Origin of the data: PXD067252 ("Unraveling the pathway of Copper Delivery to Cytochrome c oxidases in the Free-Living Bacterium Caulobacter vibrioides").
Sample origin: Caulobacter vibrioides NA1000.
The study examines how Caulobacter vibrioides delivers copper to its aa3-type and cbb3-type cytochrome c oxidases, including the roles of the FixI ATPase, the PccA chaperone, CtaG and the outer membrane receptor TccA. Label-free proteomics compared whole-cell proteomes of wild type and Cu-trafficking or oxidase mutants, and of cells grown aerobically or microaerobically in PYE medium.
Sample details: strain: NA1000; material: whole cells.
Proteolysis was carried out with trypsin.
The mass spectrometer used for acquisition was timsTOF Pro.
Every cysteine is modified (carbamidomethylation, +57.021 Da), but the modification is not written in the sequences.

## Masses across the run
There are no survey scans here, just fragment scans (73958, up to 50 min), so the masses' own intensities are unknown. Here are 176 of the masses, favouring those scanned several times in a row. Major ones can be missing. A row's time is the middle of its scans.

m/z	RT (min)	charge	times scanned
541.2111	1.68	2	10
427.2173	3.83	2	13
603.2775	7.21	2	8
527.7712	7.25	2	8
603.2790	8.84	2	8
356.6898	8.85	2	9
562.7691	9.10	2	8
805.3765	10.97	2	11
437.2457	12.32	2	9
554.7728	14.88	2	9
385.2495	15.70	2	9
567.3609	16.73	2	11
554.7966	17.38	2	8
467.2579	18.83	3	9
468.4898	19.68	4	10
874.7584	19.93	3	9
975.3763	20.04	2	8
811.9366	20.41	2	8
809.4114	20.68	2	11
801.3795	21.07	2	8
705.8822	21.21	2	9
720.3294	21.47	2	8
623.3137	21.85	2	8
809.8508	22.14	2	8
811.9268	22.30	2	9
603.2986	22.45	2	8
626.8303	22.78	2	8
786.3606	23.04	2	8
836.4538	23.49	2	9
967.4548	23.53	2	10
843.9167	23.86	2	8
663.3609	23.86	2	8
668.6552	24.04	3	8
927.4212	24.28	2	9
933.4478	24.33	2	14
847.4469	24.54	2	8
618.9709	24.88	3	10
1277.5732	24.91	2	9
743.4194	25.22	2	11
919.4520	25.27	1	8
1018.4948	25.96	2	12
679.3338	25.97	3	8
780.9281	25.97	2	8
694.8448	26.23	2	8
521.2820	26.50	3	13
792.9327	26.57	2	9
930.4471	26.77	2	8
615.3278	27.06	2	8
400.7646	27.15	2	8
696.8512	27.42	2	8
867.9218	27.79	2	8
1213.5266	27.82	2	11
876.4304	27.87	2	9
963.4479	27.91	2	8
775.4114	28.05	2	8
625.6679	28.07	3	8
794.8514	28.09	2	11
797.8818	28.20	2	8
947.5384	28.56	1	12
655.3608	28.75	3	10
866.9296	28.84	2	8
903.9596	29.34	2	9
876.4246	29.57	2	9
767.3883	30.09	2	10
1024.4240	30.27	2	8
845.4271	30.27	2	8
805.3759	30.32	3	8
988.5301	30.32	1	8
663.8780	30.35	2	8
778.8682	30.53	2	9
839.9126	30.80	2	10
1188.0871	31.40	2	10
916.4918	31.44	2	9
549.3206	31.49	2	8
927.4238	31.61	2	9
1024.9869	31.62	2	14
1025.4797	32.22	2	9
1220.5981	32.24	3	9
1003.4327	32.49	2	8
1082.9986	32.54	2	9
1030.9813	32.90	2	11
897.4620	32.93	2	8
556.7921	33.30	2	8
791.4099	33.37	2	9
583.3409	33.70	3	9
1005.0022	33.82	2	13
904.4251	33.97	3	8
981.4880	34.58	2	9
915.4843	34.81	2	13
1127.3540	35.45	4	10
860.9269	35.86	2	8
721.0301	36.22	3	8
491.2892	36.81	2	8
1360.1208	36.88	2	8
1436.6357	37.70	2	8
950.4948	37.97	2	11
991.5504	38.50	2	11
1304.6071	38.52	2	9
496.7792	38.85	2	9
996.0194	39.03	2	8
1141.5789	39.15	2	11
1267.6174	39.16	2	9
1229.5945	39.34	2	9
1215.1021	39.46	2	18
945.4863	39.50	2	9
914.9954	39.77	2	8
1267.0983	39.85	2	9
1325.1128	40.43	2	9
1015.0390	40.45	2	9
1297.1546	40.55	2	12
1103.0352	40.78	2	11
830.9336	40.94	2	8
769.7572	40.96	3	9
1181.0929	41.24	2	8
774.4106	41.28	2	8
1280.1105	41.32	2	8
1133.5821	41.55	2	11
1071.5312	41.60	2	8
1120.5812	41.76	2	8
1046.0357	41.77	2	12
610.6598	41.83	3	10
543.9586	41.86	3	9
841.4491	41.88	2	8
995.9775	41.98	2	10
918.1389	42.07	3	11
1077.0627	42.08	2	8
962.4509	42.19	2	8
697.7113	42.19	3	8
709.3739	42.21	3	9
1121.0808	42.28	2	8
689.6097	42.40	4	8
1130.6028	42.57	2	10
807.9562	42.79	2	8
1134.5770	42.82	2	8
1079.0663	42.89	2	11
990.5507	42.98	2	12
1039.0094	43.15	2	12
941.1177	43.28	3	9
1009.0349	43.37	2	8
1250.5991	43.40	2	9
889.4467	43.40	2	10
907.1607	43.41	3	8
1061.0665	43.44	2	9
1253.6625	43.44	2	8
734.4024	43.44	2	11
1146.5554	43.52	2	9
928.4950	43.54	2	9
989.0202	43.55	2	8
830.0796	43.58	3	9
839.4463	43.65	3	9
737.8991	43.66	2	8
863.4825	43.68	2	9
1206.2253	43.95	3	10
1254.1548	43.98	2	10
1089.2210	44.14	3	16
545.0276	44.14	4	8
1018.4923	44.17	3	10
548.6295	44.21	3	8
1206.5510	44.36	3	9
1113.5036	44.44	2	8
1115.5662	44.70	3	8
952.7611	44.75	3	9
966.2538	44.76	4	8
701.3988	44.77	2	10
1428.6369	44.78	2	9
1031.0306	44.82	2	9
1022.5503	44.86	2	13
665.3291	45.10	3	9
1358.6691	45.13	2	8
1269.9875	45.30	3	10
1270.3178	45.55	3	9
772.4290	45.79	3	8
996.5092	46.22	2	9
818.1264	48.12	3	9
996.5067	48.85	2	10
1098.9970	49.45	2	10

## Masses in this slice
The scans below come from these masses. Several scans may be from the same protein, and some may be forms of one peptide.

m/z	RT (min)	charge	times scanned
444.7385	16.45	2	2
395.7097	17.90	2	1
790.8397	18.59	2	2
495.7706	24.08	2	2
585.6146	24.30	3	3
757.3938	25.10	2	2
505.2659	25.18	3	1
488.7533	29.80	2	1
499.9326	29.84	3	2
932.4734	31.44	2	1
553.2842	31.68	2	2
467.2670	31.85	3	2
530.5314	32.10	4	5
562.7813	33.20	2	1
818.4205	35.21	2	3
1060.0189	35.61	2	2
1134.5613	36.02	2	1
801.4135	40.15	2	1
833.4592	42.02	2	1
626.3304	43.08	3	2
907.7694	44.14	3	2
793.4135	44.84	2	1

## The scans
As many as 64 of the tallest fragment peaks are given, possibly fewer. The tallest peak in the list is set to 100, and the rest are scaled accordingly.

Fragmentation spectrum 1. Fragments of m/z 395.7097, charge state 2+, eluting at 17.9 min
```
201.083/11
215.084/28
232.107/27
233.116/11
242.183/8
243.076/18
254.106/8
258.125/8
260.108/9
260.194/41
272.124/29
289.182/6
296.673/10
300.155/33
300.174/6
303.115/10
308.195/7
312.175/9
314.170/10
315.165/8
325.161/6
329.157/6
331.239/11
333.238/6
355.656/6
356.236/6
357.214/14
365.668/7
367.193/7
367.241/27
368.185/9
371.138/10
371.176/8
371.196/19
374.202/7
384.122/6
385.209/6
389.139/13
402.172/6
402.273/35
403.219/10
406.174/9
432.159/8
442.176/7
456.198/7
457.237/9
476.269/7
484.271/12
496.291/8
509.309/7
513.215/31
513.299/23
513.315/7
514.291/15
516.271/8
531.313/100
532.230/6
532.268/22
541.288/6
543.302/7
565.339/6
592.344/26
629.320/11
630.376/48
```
Peptide call: CVEAAIK, 98%
Source protein: 2-isopropylmalate synthase (leuA, B8H607)
Peak labels: 260.194 -> y2; 331.239 -> y3; 402.273 -> y4; 531.313 -> y5; 630.376 -> y6; 260.108 -> b2; 513.299 -> y5-H2O; 514.291 -> y5-NH3; 371.138 -> b3-H2O; 442.176 -> b4-H2O; 513.215 -> b5-H2O; 232.107 -> a2; 272.124 -> int. EAA; 300.155 -> int. VEA; 371.196 -> int. VEAA; 385.209 -> int. EAAI

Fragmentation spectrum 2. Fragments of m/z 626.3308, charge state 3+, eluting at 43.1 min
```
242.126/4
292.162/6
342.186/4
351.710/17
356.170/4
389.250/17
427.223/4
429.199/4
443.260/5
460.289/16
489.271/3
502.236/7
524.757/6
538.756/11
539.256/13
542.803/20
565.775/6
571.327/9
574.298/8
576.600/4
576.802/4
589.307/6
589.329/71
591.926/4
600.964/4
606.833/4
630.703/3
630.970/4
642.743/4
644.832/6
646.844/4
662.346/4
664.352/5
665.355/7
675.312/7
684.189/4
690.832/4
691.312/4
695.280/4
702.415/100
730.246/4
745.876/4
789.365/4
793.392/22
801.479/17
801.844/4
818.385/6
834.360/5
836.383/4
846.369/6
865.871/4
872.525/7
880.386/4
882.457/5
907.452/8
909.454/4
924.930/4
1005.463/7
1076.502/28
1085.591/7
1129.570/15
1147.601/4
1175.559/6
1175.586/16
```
Peptide call: YKLQMEPDAVLEAITR, 99%
Source protein: 2-isopropylmalate synthase (leuA, B8H607)
Peak labels: 389.250 -> y3; 460.289 -> y4; 589.329 -> y5; 702.415 -> y6; 351.710 -> y6++; 801.479 -> y7; 872.525 -> y8; 542.803 -> y10++; 292.162 -> b2; 664.352 -> b5; 793.392 -> b6; 1005.463 -> b8; 1076.502 -> b9; 538.756 -> b9++; 1175.586 -> b10; 644.832 -> b11++; 443.260 -> y4-NH3; 571.327 -> y5-H2O; 502.236 -> int. LQME; 539.256 -> b9++ M+1

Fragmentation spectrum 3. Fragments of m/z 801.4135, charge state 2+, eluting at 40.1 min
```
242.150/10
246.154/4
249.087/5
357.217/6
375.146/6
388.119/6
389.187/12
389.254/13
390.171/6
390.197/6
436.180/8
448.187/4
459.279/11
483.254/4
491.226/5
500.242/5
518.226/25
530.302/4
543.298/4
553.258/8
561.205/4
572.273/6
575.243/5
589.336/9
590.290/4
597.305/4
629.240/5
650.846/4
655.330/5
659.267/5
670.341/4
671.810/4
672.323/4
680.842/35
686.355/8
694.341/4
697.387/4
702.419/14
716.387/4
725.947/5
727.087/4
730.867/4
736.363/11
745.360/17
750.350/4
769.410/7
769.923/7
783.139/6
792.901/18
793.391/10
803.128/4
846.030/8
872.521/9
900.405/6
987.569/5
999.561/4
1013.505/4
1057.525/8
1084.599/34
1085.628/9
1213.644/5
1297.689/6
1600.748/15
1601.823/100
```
Against scan 2, the neutral mass is about 275.16 Da lighter. Recurring here: that scan's y3, y5, y6 and y8. Moved by the same mass: that scan's b5 to 389.187 (b3 here), b6 to 518.226 (b4 here).
Peptide call: LQM[Oxidation]EPDAVLEAITR, 99%
Source protein: 2-isopropylmalate synthase (leuA, B8H607)
Peak labels: 389.254 -> y3; 589.336 -> y5; 702.419 -> y6; 872.521 -> y8; 1084.599 -> y10; 1213.644 -> y11; 680.842 -> y12++; 242.150 -> b2; 389.187 -> b3; 518.226 -> b4; 900.405 -> b8; 1013.505 -> b9; 672.323 -> y12-NH3++; 736.363 -> y13-NH3++; 769.410 -> precursor-CH4SO++; 792.901 -> precursor-NH3++; 1601.823 -> precursor

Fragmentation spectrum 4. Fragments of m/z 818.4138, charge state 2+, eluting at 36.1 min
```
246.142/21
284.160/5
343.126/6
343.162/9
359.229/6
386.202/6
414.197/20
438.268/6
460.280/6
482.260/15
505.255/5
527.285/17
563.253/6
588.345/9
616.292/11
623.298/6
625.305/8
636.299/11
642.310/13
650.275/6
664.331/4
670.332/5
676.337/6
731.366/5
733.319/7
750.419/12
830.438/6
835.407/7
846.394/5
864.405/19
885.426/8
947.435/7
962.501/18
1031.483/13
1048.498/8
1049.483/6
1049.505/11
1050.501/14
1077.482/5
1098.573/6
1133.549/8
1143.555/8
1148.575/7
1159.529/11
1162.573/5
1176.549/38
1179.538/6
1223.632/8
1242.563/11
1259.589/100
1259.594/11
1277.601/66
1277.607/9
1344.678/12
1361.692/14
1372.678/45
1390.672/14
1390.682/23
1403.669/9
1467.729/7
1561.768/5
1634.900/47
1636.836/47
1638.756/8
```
Peptide call: VENALDKDYQTILN, 99%
Source protein: Vitamin B12 receptor (CCNA_01826, A0A0H3C7I0)
Peak labels: 246.142 -> y2; 359.229 -> y3; 460.280 -> y4; 588.345 -> y5; 343.162 -> b3; 414.197 -> b4; 527.285 -> b5; 642.310 -> b6; 885.426 -> b8; 1048.498 -> b9; 1176.549 -> b10; 1277.601 -> b11; 1390.682 -> b12; 1031.483 -> b9-NH3; 1159.529 -> b10-NH3; 1259.589 -> b11-H2O; 1372.678 -> b12-H2O; 386.202 -> a4

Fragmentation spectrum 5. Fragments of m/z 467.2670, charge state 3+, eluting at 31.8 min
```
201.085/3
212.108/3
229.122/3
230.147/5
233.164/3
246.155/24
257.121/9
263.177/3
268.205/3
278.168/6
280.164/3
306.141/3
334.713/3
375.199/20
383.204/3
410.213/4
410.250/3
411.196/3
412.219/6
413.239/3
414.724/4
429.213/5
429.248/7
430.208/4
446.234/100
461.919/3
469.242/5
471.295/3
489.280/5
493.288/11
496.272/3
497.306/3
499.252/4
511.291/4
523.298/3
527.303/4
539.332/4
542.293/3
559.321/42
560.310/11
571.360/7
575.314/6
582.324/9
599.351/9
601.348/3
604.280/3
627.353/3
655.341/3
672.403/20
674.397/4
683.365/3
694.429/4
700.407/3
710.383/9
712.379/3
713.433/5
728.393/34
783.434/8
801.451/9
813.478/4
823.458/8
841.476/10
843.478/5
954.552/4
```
Peptide call: TKAQGLELIAEAR, 99%
Source protein: Vitamin B12 receptor (CCNA_01826, A0A0H3C7I0)
Peak labels: 246.155 -> y2; 375.199 -> y3; 446.234 -> y4; 559.321 -> y5; 280.164 -> y5++; 672.403 -> y6; 801.451 -> y7; 230.147 -> b2; 429.248 -> b4; 599.351 -> b6; 728.393 -> b7; 841.476 -> b8; 954.552 -> b9; 429.213 -> y4-NH3; 542.293 -> y5-NH3; 783.434 -> y7-H2O; 412.219 -> b4-NH3; 469.242 -> b5-NH3; 582.324 -> b6-NH3; 710.383 -> b7-H2O; 823.458 -> b8-H2O; 571.360 -> a6; 813.478 -> a8; 201.085 -> int. AE; 413.239 -> int. GLEL

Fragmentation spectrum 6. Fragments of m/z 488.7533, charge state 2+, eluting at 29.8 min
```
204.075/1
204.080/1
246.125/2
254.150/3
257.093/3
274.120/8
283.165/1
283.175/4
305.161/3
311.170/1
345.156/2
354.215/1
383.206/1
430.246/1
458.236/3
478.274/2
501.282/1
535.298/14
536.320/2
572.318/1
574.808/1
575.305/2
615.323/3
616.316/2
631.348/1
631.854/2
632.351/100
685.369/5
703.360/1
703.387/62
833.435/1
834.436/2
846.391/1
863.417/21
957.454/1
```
Peptide call: ICAPGGVFR, 50%; alternatively LCAPGGVFR, 50%
Leucine and isoleucine cannot be told apart here.
Source protein: Vitamin B12 receptor (CCNA_01826, A0A0H3C7I0)
Peak labels (first sequence): 478.274 -> y4; 535.298 -> y5; 632.351 -> y6; 703.387 -> y7; 863.417 -> y8; 274.120 -> b2; 345.156 -> b3; 305.161 -> y2-NH3; 615.323 -> y6-NH3; 846.391 -> y8-NH3; 246.125 -> a2; 311.170 -> int. PGGV; 458.236 -> int. PGGVF

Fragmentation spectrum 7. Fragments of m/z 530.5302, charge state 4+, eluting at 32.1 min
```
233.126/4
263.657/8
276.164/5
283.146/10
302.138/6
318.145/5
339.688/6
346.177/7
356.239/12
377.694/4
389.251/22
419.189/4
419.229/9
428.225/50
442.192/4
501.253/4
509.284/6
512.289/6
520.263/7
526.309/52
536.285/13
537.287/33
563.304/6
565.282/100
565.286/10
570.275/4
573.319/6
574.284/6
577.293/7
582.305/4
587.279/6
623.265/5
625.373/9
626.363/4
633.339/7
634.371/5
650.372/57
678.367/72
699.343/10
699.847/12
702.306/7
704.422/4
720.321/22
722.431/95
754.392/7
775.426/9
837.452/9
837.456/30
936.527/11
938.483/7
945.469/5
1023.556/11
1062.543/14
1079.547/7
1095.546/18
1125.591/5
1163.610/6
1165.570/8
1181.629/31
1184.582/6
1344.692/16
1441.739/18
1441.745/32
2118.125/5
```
Peptide call: VRGDHLPYGTSVDPVHITR, 99%
Source protein: 2-isopropylmalate synthase (leuA, B8H607)
Peak labels: 276.164 -> y2; 389.251 -> y3; 526.309 -> y4; 263.657 -> y4++; 625.373 -> y5; 722.431 -> y6; 837.456 -> y7; 419.229 -> y7++; 936.527 -> y8; 1023.556 -> y9; 1181.629 -> y11; 1344.692 -> y12; 1441.745 -> y13; 428.225 -> b4; 565.286 -> b5; 283.146 -> b5++; 678.367 -> b6; 339.688 -> b6++; 775.426 -> b7; 938.483 -> b8; 699.343 -> b13++; 509.284 -> y4-NH3; 704.422 -> y6-H2O; 1163.610 -> y11-H2O; 1165.570 -> b11-H2O; 537.287 -> a5; 650.372 -> a6; 318.145 -> int. PYG; 419.189 -> int. PYGT; 699.847 -> b13++ M+1

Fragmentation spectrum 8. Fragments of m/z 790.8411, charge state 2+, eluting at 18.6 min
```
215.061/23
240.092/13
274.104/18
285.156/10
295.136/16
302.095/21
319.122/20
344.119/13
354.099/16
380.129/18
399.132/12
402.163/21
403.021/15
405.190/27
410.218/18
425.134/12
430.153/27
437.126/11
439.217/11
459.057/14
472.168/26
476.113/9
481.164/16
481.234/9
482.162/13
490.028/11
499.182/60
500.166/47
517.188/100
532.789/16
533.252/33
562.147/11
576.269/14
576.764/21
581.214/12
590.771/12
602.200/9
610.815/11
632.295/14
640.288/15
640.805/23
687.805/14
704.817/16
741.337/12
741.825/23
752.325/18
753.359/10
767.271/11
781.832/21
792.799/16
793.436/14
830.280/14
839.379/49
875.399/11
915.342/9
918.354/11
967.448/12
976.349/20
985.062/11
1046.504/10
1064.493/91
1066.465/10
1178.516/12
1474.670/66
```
Peptide call: DGEQSPGASM[Oxidation]SLEEK, 99%
Source protein: 2-isopropylmalate synthase (leuA, B8H607)
Peak labels: 405.190 -> y3; 839.379 -> y7; 967.448 -> y9; 1064.493 -> y10; 576.269 -> y11++; 640.288 -> y12++; 704.817 -> y13++; 302.095 -> b3; 430.153 -> b4; 517.188 -> b5; 976.349 -> b10; 499.182 -> b5-H2O; 500.166 -> b5-NH3; 274.104 -> a3; 402.163 -> a4; 781.832 -> precursor-H2O++

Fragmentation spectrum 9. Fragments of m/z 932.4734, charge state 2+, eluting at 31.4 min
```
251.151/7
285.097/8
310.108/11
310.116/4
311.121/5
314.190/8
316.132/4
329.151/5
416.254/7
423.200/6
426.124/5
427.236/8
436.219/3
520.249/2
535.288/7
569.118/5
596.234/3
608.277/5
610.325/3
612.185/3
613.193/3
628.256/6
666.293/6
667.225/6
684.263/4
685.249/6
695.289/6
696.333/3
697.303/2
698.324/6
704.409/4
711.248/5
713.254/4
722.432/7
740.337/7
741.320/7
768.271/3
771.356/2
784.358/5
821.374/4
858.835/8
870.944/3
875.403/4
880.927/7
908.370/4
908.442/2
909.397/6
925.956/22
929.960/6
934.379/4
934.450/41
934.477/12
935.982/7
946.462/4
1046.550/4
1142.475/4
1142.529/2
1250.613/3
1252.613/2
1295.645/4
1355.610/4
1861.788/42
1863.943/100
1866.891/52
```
Peptide call: GDHLPYGTSVDPVHITR, 90%
Source protein: 2-isopropylmalate synthase (leuA, B8H607)
Peak labels: 722.432 -> y6; 310.116 -> b3; 423.200 -> b4; 520.249 -> b5; 740.337 -> b7; 1863.943 -> precursor

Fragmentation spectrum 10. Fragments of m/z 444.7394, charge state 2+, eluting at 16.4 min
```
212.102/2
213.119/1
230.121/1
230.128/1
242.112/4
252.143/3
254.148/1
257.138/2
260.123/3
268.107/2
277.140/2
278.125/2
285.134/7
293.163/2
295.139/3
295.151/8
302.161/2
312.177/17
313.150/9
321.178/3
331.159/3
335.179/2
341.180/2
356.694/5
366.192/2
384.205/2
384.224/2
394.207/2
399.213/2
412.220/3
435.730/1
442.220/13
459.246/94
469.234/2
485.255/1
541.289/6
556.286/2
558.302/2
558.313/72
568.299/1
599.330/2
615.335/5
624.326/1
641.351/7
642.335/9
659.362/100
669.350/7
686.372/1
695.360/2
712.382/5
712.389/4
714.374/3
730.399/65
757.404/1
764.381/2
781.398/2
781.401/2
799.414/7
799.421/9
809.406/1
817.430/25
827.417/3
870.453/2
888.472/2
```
Peptide call: ASATVFHR, 99%
Source protein: Vitamin B12 receptor (CCNA_01826, A0A0H3C7I0)
Peak labels: 312.177 -> y2; 459.246 -> y3; 558.313 -> y4; 659.362 -> y5; 730.399 -> y6; 817.430 -> y7; 331.159 -> b4; 295.151 -> y2-NH3; 442.220 -> y3-NH3; 541.289 -> y4-NH3; 641.351 -> y5-H2O; 642.335 -> y5-NH3; 321.178 -> y5-H2O++; 712.389 -> y6-H2O; 356.694 -> y6-H2O++; 799.421 -> y7-H2O; 212.102 -> b3-H2O; 313.150 -> b4-H2O; 412.220 -> b5-H2O; 435.730 -> precursor-H2O++; 888.472 -> precursor; 242.112 -> int. SAT-H2O; 257.138 -> int. FH-CO; 260.123 -> int. SAT; 285.134 -> int. FH; 384.205 -> int. VFH

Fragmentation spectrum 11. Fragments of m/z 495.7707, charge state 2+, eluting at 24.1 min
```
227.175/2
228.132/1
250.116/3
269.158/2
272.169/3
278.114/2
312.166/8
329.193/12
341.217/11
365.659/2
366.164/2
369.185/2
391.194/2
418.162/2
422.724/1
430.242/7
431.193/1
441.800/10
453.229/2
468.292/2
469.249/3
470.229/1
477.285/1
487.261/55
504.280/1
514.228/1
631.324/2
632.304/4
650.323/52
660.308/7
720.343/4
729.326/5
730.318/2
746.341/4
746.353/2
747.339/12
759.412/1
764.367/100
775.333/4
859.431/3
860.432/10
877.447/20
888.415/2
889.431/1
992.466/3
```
Peptide call: ILNYGTPGR, 99%
Source protein: Vitamin B12 receptor (CCNA_01826, A0A0H3C7I0)
Peak labels: 329.193 -> y3; 430.242 -> y4; 487.261 -> y5; 650.323 -> y6; 764.367 -> y7; 877.447 -> y8; 227.175 -> b2; 341.217 -> b3; 504.280 -> b4; 759.412 -> b7; 312.166 -> y3-NH3; 469.249 -> y5-H2O; 470.229 -> y5-NH3; 632.304 -> y6-H2O; 746.353 -> y7-H2O; 747.339 -> y7-NH3; 859.431 -> y8-H2O; 860.432 -> y8-NH3; 228.132 -> int. LN; 250.116 -> int. NY-CO; 278.114 -> int. NY; 391.194 -> int. LNY

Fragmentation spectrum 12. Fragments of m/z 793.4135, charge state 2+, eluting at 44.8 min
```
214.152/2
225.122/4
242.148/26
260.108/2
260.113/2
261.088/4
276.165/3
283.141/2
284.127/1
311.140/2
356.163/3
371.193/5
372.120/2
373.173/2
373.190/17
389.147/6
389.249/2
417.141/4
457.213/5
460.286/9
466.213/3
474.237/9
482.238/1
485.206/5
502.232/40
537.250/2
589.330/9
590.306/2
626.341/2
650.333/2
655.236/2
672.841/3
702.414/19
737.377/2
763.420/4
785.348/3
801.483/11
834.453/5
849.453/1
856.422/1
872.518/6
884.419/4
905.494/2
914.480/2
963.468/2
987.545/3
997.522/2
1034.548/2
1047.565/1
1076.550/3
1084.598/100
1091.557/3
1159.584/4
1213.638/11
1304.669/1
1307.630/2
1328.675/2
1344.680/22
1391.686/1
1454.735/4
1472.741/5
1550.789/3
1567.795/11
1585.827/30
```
Against scan 3, this peptide measures about 16.00 Da lighter. Recurring here: that scan's b2, y3, y5, y6, y8, y10 and y11. Shifted by that mass, divided by the ion's charge: that scan's b3 to 373.190, b4 to 502.232, b8 to 884.419, y12++ to 672.841.
Peptide call: LQMEPDAVLEAITR, 99%
Source protein: 2-isopropylmalate synthase (leuA, B8H607)
Peak labels: 276.165 -> y2; 389.249 -> y3; 460.286 -> y4; 589.330 -> y5; 702.414 -> y6; 801.483 -> y7; 872.518 -> y8; 987.545 -> y9; 1084.598 -> y10; 1213.638 -> y11; 1344.680 -> y12; 672.841 -> y12++; 1472.741 -> y13; 242.148 -> b2; 373.190 -> b3; 502.232 -> b4; 785.348 -> b7; 884.419 -> b8; 1454.735 -> y13-H2O; 225.122 -> b2-NH3; 356.163 -> b3-NH3; 485.206 -> b4-NH3; 214.152 -> a2; 474.237 -> a4; 856.422 -> a8; 1585.827 -> precursor; 260.108 -> int. QM; 261.088 -> int. ME; 389.147 -> int. QME

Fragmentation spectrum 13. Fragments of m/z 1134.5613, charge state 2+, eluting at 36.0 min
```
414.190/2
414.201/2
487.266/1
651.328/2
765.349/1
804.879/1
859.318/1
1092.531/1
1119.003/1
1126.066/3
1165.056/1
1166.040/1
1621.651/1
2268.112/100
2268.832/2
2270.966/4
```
Peptide call: VENALDKDYQTILN[Deamidated]YGTPGR, 50%; alternatively other, 50%
Source protein: Vitamin B12 receptor (CCNA_01826, A0A0H3C7I0), if the peptide is right
Peak labels: 487.266 -> y5; 765.349 -> y7; 414.201 -> b4; 1126.066 -> precursor-NH3++; 2268.112 -> precursor

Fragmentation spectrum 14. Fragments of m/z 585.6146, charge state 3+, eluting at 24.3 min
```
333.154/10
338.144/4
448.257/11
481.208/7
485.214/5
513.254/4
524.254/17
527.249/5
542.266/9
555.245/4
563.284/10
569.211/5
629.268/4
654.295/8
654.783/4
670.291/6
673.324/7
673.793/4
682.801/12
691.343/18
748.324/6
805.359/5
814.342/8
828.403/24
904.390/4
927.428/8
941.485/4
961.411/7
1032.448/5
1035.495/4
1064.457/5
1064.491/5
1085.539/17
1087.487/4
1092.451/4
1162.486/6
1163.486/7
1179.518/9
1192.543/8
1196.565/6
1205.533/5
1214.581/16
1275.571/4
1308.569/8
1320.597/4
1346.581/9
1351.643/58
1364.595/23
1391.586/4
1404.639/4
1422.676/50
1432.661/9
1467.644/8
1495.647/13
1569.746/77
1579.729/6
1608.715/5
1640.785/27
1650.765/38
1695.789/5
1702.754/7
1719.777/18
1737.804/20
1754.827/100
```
Peptide call: NAFAHESGIHQDGMLK, 99%
Source protein: 2-isopropylmalate synthase (leuA, B8H607)
Peak labels: 448.257 -> y4; 563.284 -> y5; 691.343 -> y6; 828.403 -> y7; 941.485 -> y8; 1085.539 -> y10; 1214.581 -> y11; 1351.643 -> y12; 1422.676 -> y13; 1569.746 -> y14; 1640.785 -> y15; 333.154 -> b3; 670.291 -> b6; 814.342 -> b8; 927.428 -> b9; 1064.491 -> b10; 1192.543 -> b11; 654.295 -> b12++; 1364.595 -> b13; 682.801 -> b13++; 1495.647 -> b14; 748.324 -> b14++; 1608.715 -> b15; 673.324 -> y6-H2O; 1196.565 -> y11-H2O; 1346.581 -> b13-H2O; 673.793 -> b13-H2O++; 1467.644 -> a14; 1754.827 -> precursor; 338.144 -> int. AHE; 485.214 -> int. FAHE

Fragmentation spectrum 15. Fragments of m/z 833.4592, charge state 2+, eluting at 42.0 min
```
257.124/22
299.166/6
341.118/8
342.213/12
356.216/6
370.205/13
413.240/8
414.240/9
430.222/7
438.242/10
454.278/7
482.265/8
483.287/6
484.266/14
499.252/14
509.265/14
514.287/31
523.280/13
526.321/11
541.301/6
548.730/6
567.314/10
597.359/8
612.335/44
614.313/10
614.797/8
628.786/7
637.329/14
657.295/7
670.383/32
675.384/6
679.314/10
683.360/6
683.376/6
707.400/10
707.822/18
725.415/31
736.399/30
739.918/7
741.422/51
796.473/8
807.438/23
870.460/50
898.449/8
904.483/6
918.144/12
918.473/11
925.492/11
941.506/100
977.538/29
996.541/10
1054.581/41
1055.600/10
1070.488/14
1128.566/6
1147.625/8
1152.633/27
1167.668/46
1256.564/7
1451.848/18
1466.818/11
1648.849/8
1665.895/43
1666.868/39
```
Peptide call: AQGLELIAEARPVEGL, 99%
Source protein: Vitamin B12 receptor (CCNA_01826, A0A0H3C7I0)
Peak labels: 514.287 -> y5; 670.383 -> y6; 741.422 -> y7; 870.460 -> y8; 941.506 -> y9; 1054.581 -> y10; 1167.668 -> y11; 1466.818 -> y14; 257.124 -> b3; 370.205 -> b4; 499.252 -> b5; 612.335 -> b6; 725.415 -> b7; 925.492 -> b9; 996.541 -> b10; 1152.633 -> b11; 707.400 -> b7-H2O; 342.213 -> a4; 356.216 -> int. LEL; 413.240 -> int. GLEL

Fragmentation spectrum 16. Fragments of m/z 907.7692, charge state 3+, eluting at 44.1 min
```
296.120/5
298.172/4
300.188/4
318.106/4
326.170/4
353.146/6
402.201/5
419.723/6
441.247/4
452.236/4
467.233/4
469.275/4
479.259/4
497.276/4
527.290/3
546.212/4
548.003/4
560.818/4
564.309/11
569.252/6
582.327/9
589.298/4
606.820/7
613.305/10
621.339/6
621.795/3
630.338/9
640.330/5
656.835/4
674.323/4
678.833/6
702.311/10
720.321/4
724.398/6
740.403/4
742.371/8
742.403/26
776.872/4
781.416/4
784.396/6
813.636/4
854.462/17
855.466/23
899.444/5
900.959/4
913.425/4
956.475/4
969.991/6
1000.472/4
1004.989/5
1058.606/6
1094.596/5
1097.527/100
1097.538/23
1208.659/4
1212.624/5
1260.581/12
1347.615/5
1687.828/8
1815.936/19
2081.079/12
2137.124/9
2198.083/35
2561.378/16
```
Peptide call: AGATTINLPDTVGYSYPSEYGELFR, 90%
Source protein: 2-isopropylmalate synthase (leuA, B8H607)
Peak labels: 564.309 -> y4; 621.339 -> y5; 784.396 -> y6; 913.425 -> y7; 1000.472 -> y8; 1097.527 -> y9; 1260.581 -> y10; 1347.615 -> y11; 674.323 -> y11++; 402.201 -> b5; 742.403 -> b8; 621.795 -> y10-H2O++; 497.276 -> b6-H2O; 724.398 -> b8-H2O; 326.170 -> int. LPD

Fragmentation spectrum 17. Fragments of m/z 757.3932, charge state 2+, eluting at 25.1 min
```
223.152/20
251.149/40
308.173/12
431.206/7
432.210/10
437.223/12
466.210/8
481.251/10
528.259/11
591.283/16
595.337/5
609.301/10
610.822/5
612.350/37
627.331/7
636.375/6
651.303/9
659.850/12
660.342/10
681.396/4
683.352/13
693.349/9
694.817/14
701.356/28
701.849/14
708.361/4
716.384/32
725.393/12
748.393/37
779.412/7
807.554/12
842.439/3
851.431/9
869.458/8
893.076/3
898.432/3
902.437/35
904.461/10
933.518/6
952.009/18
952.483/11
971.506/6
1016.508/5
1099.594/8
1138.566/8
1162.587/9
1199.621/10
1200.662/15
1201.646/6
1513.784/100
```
Peptide call: IHTFISTSPVHM[Oxidation]K, 99%
Source protein: 2-isopropylmalate synthase (leuA, B8H607)
Peak labels: 431.206 -> y3; 627.331 -> y5; 902.437 -> y8; 1162.587 -> y10; 251.149 -> b2; 612.350 -> b5; 610.822 -> b11++; 481.251 -> b4-H2O; 223.152 -> a2; 725.393 -> precursor-CH4SO++; 748.393 -> precursor-H2O++; 1513.784 -> precursor

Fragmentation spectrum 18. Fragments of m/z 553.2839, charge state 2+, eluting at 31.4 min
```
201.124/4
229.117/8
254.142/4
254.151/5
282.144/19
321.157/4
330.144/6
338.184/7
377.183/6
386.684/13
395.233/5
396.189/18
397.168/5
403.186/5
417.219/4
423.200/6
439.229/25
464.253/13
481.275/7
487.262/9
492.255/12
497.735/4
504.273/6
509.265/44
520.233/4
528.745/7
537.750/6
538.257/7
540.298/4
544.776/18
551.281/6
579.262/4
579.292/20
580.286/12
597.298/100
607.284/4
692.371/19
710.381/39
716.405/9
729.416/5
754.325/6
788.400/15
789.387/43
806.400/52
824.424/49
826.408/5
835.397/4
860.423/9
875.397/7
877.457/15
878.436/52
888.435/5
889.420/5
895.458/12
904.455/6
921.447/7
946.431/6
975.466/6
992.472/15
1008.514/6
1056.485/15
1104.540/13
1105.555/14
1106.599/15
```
Peptide call: D[Dehydrated]LANLSATYR, 60%; alternatively other, 40%
Source protein: Vitamin B12 receptor (CCNA_01826, A0A0H3C7I0), if the peptide is right
Peak labels: 338.184 -> y2; 439.229 -> y3; 597.298 -> y5; 710.381 -> y6; 824.424 -> y7; 895.458 -> y8; 282.144 -> b3; 396.189 -> b4; 509.265 -> b5; 321.157 -> y2-NH3; 492.255 -> y4-H2O; 579.292 -> y5-H2O; 692.371 -> y6-H2O; 877.457 -> y8-H2O; 878.436 -> y8-NH3; 254.151 -> a3; 481.275 -> a5; 544.776 -> precursor-NH3++; 1105.555 -> precursor; 201.124 -> int. LS

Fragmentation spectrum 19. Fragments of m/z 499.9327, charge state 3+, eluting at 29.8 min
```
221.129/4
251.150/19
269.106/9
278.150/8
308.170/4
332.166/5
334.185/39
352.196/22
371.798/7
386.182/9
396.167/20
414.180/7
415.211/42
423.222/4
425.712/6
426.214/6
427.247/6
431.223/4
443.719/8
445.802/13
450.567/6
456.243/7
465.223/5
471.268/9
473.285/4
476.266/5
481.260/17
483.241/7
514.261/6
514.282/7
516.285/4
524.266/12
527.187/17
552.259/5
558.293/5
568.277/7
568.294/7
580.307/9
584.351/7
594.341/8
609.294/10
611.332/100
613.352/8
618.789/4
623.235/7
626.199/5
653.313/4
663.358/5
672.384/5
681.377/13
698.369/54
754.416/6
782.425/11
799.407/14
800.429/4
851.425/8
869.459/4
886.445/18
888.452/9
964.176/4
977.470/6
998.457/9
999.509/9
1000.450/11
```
Compared with scan 17, the neutral mass is about 16.00 Da lighter. Recurring here: scan 17's b2. Moved by the same mass: scan 17's y3 to 415.211, y5 to 611.332, y8 to 886.445.
Peptide call: IHTFISTSPVHMK, 99%
Source protein: 2-isopropylmalate synthase (leuA, B8H607)
Peak labels: 278.150 -> y2; 415.211 -> y3; 514.282 -> y4; 611.332 -> y5; 698.369 -> y6; 799.407 -> y7; 886.445 -> y8; 443.719 -> y8++; 251.150 -> b2; 352.196 -> b3; 800.429 -> b7; 334.185 -> b3-H2O; 481.260 -> b4-H2O; 594.341 -> b5-H2O; 681.377 -> b6-H2O; 782.425 -> b7-H2O; 869.459 -> b8-H2O; 269.106 -> int. HM; 386.182 -> int. HTF

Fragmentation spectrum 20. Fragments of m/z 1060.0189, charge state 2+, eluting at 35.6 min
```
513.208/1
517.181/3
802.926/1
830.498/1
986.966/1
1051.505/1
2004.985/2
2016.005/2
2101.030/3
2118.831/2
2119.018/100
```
Peptide call: DGEQSPGASMSLEEKLELAK, 60%; alternatively other, 40%
Source protein: 2-isopropylmalate synthase (leuA, B8H607), if the peptide is right
Peak labels: 830.498 -> y7; 517.181 -> b5; 986.966 -> b19++; 1051.505 -> precursor-NH3++; 2119.018 -> precursor

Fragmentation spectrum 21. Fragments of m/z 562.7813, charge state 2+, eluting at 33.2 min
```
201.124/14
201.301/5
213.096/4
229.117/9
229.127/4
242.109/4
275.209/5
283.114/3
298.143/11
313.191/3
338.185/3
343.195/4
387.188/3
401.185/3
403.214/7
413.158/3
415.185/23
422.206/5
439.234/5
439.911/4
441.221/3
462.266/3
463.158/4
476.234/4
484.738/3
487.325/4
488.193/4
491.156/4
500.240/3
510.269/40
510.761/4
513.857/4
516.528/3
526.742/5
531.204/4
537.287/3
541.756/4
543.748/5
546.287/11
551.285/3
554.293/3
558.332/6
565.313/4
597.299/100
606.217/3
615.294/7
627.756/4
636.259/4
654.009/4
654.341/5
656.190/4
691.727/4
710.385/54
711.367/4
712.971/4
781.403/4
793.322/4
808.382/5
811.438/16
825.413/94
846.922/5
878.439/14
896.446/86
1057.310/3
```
Peptide call: DLAN[Deamidated]LSATYR, 99%
Source protein: Vitamin B12 receptor (CCNA_01826, A0A0H3C7I0)
Peak labels: 338.185 -> y2; 439.234 -> y3; 510.269 -> y4; 597.299 -> y5; 710.385 -> y6; 825.413 -> y7; 896.446 -> y8; 229.117 -> b2; 415.185 -> b4; 615.294 -> b6; 422.206 -> y3-NH3; 808.382 -> y7-NH3; 878.439 -> y8-H2O; 201.124 -> a2; 387.188 -> a4

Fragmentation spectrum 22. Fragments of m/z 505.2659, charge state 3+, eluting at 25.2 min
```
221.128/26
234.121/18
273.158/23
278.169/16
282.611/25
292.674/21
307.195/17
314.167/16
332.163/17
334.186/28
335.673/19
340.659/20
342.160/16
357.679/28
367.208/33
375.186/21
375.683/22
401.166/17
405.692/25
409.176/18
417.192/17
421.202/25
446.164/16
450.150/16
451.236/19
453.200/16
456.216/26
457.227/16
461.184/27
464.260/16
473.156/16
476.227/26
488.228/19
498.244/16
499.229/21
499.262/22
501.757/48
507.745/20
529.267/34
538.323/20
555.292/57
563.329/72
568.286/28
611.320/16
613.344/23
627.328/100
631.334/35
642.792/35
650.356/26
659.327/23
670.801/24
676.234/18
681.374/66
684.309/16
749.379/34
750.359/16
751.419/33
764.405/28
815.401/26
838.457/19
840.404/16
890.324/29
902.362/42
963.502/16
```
Peptide call: IHTFISTSPVHM[Oxidation]K, 90%
Source protein: 2-isopropylmalate synthase (leuA, B8H607)
Peak labels: 627.328 -> y5; 314.167 -> y5++; 357.679 -> y6++; 815.401 -> y7; 499.262 -> b4; 367.208 -> y3-CH4SO; 563.329 -> y5-CH4SO; 650.356 -> y6-CH4SO; 334.186 -> b3-H2O; 681.374 -> b6-H2O

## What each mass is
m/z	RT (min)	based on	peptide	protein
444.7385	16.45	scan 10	ASATVFHR	Vitamin B12 receptor (A0A0H3C7I0)
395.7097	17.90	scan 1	CVEAAIK	leuA
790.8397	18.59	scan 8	DGEQSPGASM[Oxidation]SLEEK	leuA
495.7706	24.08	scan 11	ILNYGTPGR	Vitamin B12 receptor (A0A0H3C7I0)
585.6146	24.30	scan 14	NAFAHESGIHQDGMLK	leuA
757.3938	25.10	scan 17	IHTFISTSPVHM[Oxidation]K	leuA
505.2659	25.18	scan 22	IHTFISTSPVHM[Oxidation]K	leuA
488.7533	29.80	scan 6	ICAPGGVFR (I or L uncertain)	Vitamin B12 receptor (A0A0H3C7I0)
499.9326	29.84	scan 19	IHTFISTSPVHMK	leuA
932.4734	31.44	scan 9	GDHLPYGTSVDPVHITR	leuA
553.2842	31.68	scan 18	D[Dehydrated]LANLSATYR (uncertain)	Vitamin B12 receptor (A0A0H3C7I0), if the peptide is right
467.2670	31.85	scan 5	TKAQGLELIAEAR	Vitamin B12 receptor (A0A0H3C7I0)
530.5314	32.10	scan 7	VRGDHLPYGTSVDPVHITR	leuA
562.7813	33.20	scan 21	DLAN[Deamidated]LSATYR	Vitamin B12 receptor (A0A0H3C7I0)
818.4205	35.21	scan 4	VENALDKDYQTILN	Vitamin B12 receptor (A0A0H3C7I0)
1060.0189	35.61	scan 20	DGEQSPGASMSLEEKLELAK (uncertain)	leuA, if the peptide is right
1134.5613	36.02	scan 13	VENALDKDYQTILN[Deamidated]YGTPGR (only a guess)	Vitamin B12 receptor (A0A0H3C7I0), if the peptide is right
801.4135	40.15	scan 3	LQM[Oxidation]EPDAVLEAITR	leuA
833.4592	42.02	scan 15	AQGLELIAEARPVEGL	Vitamin B12 receptor (A0A0H3C7I0)
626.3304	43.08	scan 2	YKLQMEPDAVLEAITR	leuA
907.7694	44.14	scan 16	AGATTINLPDTVGYSYPSEYGELFR	leuA
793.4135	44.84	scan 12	LQMEPDAVLEAITR	leuA

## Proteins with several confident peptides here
- Scans 1, 2, 3, 7, 8, 9, 12, 14, 16, 17, 19 and 22: 9 peptides of 2-isopropylmalate synthase (leuA, B8H607). These scans cover residues 24-38, 106-134, 164-195, 260-278 and 301-316 of its 524 residues. Scan 20 may belong here too.
- Scans 4, 5, 6, 10, 11, 15 and 21: 7 peptides of Vitamin B12 receptor (CCNA_01826, A0A0H3C7I0). These scans cover residues 471-478, 497-505, 515-532, 561-570 and 621-640 of its 650 residues. Scans 13 and 18 may belong here too.